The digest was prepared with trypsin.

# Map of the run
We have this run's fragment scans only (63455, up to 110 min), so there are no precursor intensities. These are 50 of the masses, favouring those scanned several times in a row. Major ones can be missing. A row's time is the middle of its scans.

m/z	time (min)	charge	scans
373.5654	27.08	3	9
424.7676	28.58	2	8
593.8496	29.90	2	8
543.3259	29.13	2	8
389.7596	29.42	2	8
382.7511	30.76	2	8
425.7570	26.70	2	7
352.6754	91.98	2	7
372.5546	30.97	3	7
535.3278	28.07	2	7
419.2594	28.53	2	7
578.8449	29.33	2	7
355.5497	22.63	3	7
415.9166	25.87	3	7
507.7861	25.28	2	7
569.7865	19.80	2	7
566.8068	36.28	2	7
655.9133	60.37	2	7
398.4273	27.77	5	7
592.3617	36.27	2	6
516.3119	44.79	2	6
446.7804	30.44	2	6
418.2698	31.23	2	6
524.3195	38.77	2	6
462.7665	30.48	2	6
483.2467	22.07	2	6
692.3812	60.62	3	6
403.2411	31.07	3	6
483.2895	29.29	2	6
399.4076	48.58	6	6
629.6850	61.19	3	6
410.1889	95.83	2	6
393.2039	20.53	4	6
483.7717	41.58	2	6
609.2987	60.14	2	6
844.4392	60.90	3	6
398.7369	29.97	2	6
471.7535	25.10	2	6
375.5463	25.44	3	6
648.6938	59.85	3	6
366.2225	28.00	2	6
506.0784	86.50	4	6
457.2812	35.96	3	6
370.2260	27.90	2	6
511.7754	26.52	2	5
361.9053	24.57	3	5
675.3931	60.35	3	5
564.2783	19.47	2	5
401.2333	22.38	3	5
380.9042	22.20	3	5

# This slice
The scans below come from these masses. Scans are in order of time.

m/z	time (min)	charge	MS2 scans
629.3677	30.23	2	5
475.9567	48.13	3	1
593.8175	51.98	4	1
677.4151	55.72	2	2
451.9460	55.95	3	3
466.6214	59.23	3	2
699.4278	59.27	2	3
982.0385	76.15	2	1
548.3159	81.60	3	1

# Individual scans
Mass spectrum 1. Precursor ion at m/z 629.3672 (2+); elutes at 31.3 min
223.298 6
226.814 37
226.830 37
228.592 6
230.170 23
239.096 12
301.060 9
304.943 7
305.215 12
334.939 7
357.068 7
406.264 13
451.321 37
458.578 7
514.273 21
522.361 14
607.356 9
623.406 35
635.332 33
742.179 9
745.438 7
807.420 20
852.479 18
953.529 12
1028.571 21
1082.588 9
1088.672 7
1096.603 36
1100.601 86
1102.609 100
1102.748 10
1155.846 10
Assignments: 305.215 = cleaved tag; 406.264 = b1; 451.321 = y1; 522.361 = y2; 623.406 = y3; 635.332 = b4; 807.420 = b6; 852.479 = y6
Peptide call: [TMTpro]-TGGDTAK[TMTpro]
Conf.: 65%

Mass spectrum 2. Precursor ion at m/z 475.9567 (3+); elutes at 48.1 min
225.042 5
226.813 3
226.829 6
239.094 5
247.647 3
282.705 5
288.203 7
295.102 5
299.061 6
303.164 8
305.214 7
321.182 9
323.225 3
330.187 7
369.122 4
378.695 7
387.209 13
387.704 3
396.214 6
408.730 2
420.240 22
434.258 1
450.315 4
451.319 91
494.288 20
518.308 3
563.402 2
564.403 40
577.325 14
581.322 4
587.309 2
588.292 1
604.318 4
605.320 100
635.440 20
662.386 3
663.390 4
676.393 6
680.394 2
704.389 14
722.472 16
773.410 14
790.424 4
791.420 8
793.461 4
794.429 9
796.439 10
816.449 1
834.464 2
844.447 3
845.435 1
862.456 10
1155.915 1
Assignments: 282.705 = y2^2; 305.214 = cleaved tag; 420.240 = b1; 451.319 = y1; 564.403 = y2; 577.325 = a3; 587.309 = b3-H2O; 588.292 = b3-NH3; 605.320 = b3; 635.440 = y3; 676.393 = a4; 704.389 = b4; 722.472 = y4; 773.410 = b5-H2O; 791.420 = b5; 834.464 = a6; 844.447 = b6-H2O; 845.435 = b6-NH3; 862.456 = b6
Peptide call: [TMTpro]-N[Deamidated]GQVSAIK[TMTpro]
Conf.: 99%

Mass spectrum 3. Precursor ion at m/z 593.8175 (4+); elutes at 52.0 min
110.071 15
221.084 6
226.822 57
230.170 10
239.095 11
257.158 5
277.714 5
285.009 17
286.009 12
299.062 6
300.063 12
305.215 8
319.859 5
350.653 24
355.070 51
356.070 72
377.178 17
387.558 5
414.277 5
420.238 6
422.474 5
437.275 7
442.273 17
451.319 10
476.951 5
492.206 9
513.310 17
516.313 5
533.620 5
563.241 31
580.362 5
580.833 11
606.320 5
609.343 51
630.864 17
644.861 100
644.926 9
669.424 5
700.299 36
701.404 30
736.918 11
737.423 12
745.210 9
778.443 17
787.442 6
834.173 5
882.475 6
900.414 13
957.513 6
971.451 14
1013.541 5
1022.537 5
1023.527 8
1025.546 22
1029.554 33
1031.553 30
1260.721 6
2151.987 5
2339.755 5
Assignments: 110.071 = imm. H; 305.215 = cleaved tag; 350.653 = y6^2; 377.178 = y3; 437.275 = b5^2; 492.206 = y4; 516.313 = b7^2; 563.241 = y5; 580.833 = b8^2; 609.343 = b9^2; 644.861 = b10^2; 700.299 = y6; 701.404 = b11^2; 736.918 = b12^2; 737.423 = b12^2 isotope; 778.443 = b13-H2O^2; 787.442 = b13^2; 900.414 = y8; 971.451 = y9
Peptide call: [TMTpro]-RIEAVTGEGAIATVHADSDR
Conf.: 99%

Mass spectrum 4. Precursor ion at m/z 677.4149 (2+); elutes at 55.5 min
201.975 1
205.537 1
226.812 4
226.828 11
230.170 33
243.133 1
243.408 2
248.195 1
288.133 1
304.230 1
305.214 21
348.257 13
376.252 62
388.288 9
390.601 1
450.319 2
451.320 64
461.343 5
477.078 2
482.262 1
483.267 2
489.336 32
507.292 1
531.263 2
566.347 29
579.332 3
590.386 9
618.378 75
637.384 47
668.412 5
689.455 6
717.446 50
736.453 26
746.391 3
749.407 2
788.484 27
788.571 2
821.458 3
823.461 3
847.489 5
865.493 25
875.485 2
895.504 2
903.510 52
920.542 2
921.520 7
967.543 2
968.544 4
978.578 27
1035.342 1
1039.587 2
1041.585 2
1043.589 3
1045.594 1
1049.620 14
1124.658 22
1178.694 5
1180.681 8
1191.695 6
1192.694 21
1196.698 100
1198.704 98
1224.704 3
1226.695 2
Assignments: 243.133 = internal-LE; 305.214 = cleaved tag; 348.257 = a1; 376.252 = b1; 451.320 = y1; 461.343 = a2; 489.336 = b2; 566.347 = y2; 590.386 = a3; 618.378 = b3; 637.384 = y3; 668.412 = precursor-H2O^2; 689.455 = a4; 717.446 = b4; 736.453 = y4; 788.484 = b5; 847.489 = y5-H2O; 865.493 = y5; 903.510 = b6; 978.578 = y6
Peptide call: [TMTpro]-ALEVADK[TMTpro]
Conf.: 99%

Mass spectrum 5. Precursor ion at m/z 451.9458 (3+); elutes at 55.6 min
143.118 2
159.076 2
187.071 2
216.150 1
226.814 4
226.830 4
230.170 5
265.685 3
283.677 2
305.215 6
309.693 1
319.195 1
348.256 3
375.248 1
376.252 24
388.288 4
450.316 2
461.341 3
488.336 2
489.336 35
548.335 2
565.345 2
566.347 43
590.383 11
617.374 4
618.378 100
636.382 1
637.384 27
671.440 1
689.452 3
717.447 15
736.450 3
The same neutral mass as scan 4, at another charge and at about the same time. Recurring here: that scan's b1, b2, b3, b4, y2, y3 and y4.
Assignments: 159.076 = internal-AD-CO; 187.071 = internal-AD; 283.677 = y2^2; 305.215 = cleaved tag; 319.195 = y3^2; 348.256 = a1; 376.252 = b1; 461.341 = a2; 489.336 = b2; 548.335 = y2-H2O; 566.347 = y2; 590.383 = a3; 618.378 = b3; 637.384 = y3; 689.452 = a4; 717.447 = b4; 736.450 = y4
Peptide call: [TMTpro]-ALEVADK[TMTpro]
Conf.: 98%

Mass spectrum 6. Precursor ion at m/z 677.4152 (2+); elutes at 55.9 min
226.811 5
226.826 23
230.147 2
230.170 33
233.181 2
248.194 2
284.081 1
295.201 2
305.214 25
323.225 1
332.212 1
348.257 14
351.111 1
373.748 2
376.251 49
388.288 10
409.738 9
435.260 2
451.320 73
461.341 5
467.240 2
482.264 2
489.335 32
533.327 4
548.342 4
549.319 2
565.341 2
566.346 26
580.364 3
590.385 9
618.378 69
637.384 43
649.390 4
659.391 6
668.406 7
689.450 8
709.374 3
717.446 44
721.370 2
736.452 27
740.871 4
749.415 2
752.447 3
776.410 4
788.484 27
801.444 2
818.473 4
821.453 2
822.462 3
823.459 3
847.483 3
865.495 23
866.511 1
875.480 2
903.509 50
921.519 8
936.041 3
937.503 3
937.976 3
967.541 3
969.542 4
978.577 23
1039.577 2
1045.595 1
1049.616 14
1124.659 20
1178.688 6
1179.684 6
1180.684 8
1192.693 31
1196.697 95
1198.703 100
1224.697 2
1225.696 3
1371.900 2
Same neutral mass as scan 5, at another charge and at about the same time. Shared peaks include scan 5's b1, b2, b3, b4, y2, y3 and y4.
Assignments: 305.214 = cleaved tag; 348.257 = a1; 376.251 = b1; 451.320 = y1; 461.341 = a2; 489.335 = b2; 549.319 = y2-NH3; 566.346 = y2; 590.385 = a3; 618.378 = b3; 637.384 = y3; 668.406 = precursor-H2O^2; 689.450 = a4; 717.446 = b4; 736.452 = y4; 788.484 = b5; 847.483 = y5-H2O; 865.495 = y5; 903.509 = b6; 978.577 = y6
Peptide call: [TMTpro]-ALEVADK[TMTpro]
Conf.: 99%

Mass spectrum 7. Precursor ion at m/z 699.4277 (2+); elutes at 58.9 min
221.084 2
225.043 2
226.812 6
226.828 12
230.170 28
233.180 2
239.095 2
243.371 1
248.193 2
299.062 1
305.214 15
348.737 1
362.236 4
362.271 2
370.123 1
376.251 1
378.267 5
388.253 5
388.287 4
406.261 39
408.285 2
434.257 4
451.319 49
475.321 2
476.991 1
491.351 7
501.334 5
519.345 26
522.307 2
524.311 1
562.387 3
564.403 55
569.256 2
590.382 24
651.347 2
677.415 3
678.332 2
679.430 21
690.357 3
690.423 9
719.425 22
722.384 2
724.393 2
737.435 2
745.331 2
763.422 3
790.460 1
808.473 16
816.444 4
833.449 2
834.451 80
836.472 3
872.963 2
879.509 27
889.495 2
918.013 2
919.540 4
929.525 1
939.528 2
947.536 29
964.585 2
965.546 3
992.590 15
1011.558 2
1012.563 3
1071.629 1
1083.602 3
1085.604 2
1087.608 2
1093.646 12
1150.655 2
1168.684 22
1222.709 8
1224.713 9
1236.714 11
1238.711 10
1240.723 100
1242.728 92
Assignments: 305.214 = cleaved tag; 378.267 = a1; 406.261 = b1; 451.319 = y1; 491.351 = a2; 501.334 = b2-H2O; 519.345 = b2; 562.387 = a3; 564.403 = y2; 590.382 = b3; 679.430 = y3; 690.423 = precursor-H2O^2; 719.425 = b4; 790.460 = y4-H2O; 808.473 = y4; 816.444 = b5-H2O; 834.451 = b5; 879.509 = y5; 919.540 = a6; 929.525 = b6-H2O; 947.536 = b6; 992.590 = y6
Peptide call: [TMTpro]-TIAEDIK[TMTpro]
Conf.: 99%

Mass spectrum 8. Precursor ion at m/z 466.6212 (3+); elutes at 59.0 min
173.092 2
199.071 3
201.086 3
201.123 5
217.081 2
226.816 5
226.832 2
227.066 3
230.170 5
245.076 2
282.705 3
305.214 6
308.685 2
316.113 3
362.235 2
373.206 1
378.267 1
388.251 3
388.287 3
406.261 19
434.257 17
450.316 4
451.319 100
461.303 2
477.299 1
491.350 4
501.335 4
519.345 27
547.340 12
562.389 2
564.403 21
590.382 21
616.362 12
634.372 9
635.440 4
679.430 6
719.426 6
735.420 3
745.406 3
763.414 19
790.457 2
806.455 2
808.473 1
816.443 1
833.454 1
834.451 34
The same neutral mass as scan 7, at another charge and at about the same time. Shared peaks include scan 7's b2, b3, b4, b5, y1, y2, y3 and y4.
Assignments: 173.092 = internal-AE-CO; 201.086 = internal-AE; 217.081 = internal-ED-CO; 227.066 = internal-ED-H2O; 245.076 = internal-ED; 282.705 = y2^2; 305.214 = cleaved tag; 316.113 = internal-AED; 378.267 = a1; 406.261 = b1; 451.319 = y1; 491.350 = a2; 501.335 = b2-H2O; 519.345 = b2; 562.389 = a3; 564.403 = y2; 590.382 = b3; 679.430 = y3; 719.426 = b4; 790.457 = y4-H2O; 806.455 = a5; 808.473 = y4; 816.443 = b5-H2O; 834.451 = b5
Peptide call: [TMTpro]-TIAEDIK[TMTpro]
Conf.: 98%

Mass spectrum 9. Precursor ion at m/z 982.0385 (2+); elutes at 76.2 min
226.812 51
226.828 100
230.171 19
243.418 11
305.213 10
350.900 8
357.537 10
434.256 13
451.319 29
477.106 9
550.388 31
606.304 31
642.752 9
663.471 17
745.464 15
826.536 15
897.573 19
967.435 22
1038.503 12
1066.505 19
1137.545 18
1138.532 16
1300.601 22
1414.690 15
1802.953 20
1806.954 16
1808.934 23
Assignments: 305.213 = cleaved tag; 434.256 = b1; 451.319 = y1; 550.388 = y2; 606.304 = b3; 663.471 = y3; 826.536 = y4; 897.573 = y5; 967.435 = b6; 1038.503 = a7; 1066.505 = b7; 1137.545 = b8; 1300.601 = b9
Peptide call: [TMTpro]-EGDMTEVAYIVK[TMTpro]
Conf.: 99%

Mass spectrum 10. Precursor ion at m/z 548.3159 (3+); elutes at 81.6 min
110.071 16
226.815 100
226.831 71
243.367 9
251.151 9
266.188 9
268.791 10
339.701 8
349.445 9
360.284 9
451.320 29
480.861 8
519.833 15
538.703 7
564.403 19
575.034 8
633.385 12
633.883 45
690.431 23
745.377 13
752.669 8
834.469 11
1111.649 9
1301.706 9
Assignments: none made
Peptide call: none found

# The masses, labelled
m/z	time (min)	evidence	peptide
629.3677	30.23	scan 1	[TMTpro]-TGGDTAK[TMTpro] (uncertain)
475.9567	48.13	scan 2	[TMTpro]-N[Deamidated]GQVSAIK[TMTpro]
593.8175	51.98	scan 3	[TMTpro]-RIEAVTGEGAIATVHADSDR
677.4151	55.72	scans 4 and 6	[TMTpro]-ALEVADK[TMTpro]
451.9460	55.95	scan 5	[TMTpro]-ALEVADK[TMTpro]
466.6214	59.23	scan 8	[TMTpro]-TIAEDIK[TMTpro]
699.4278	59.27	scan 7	[TMTpro]-TIAEDIK[TMTpro]
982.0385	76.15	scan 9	[TMTpro]-EGDMTEVAYIVK[TMTpro]
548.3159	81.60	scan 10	unknown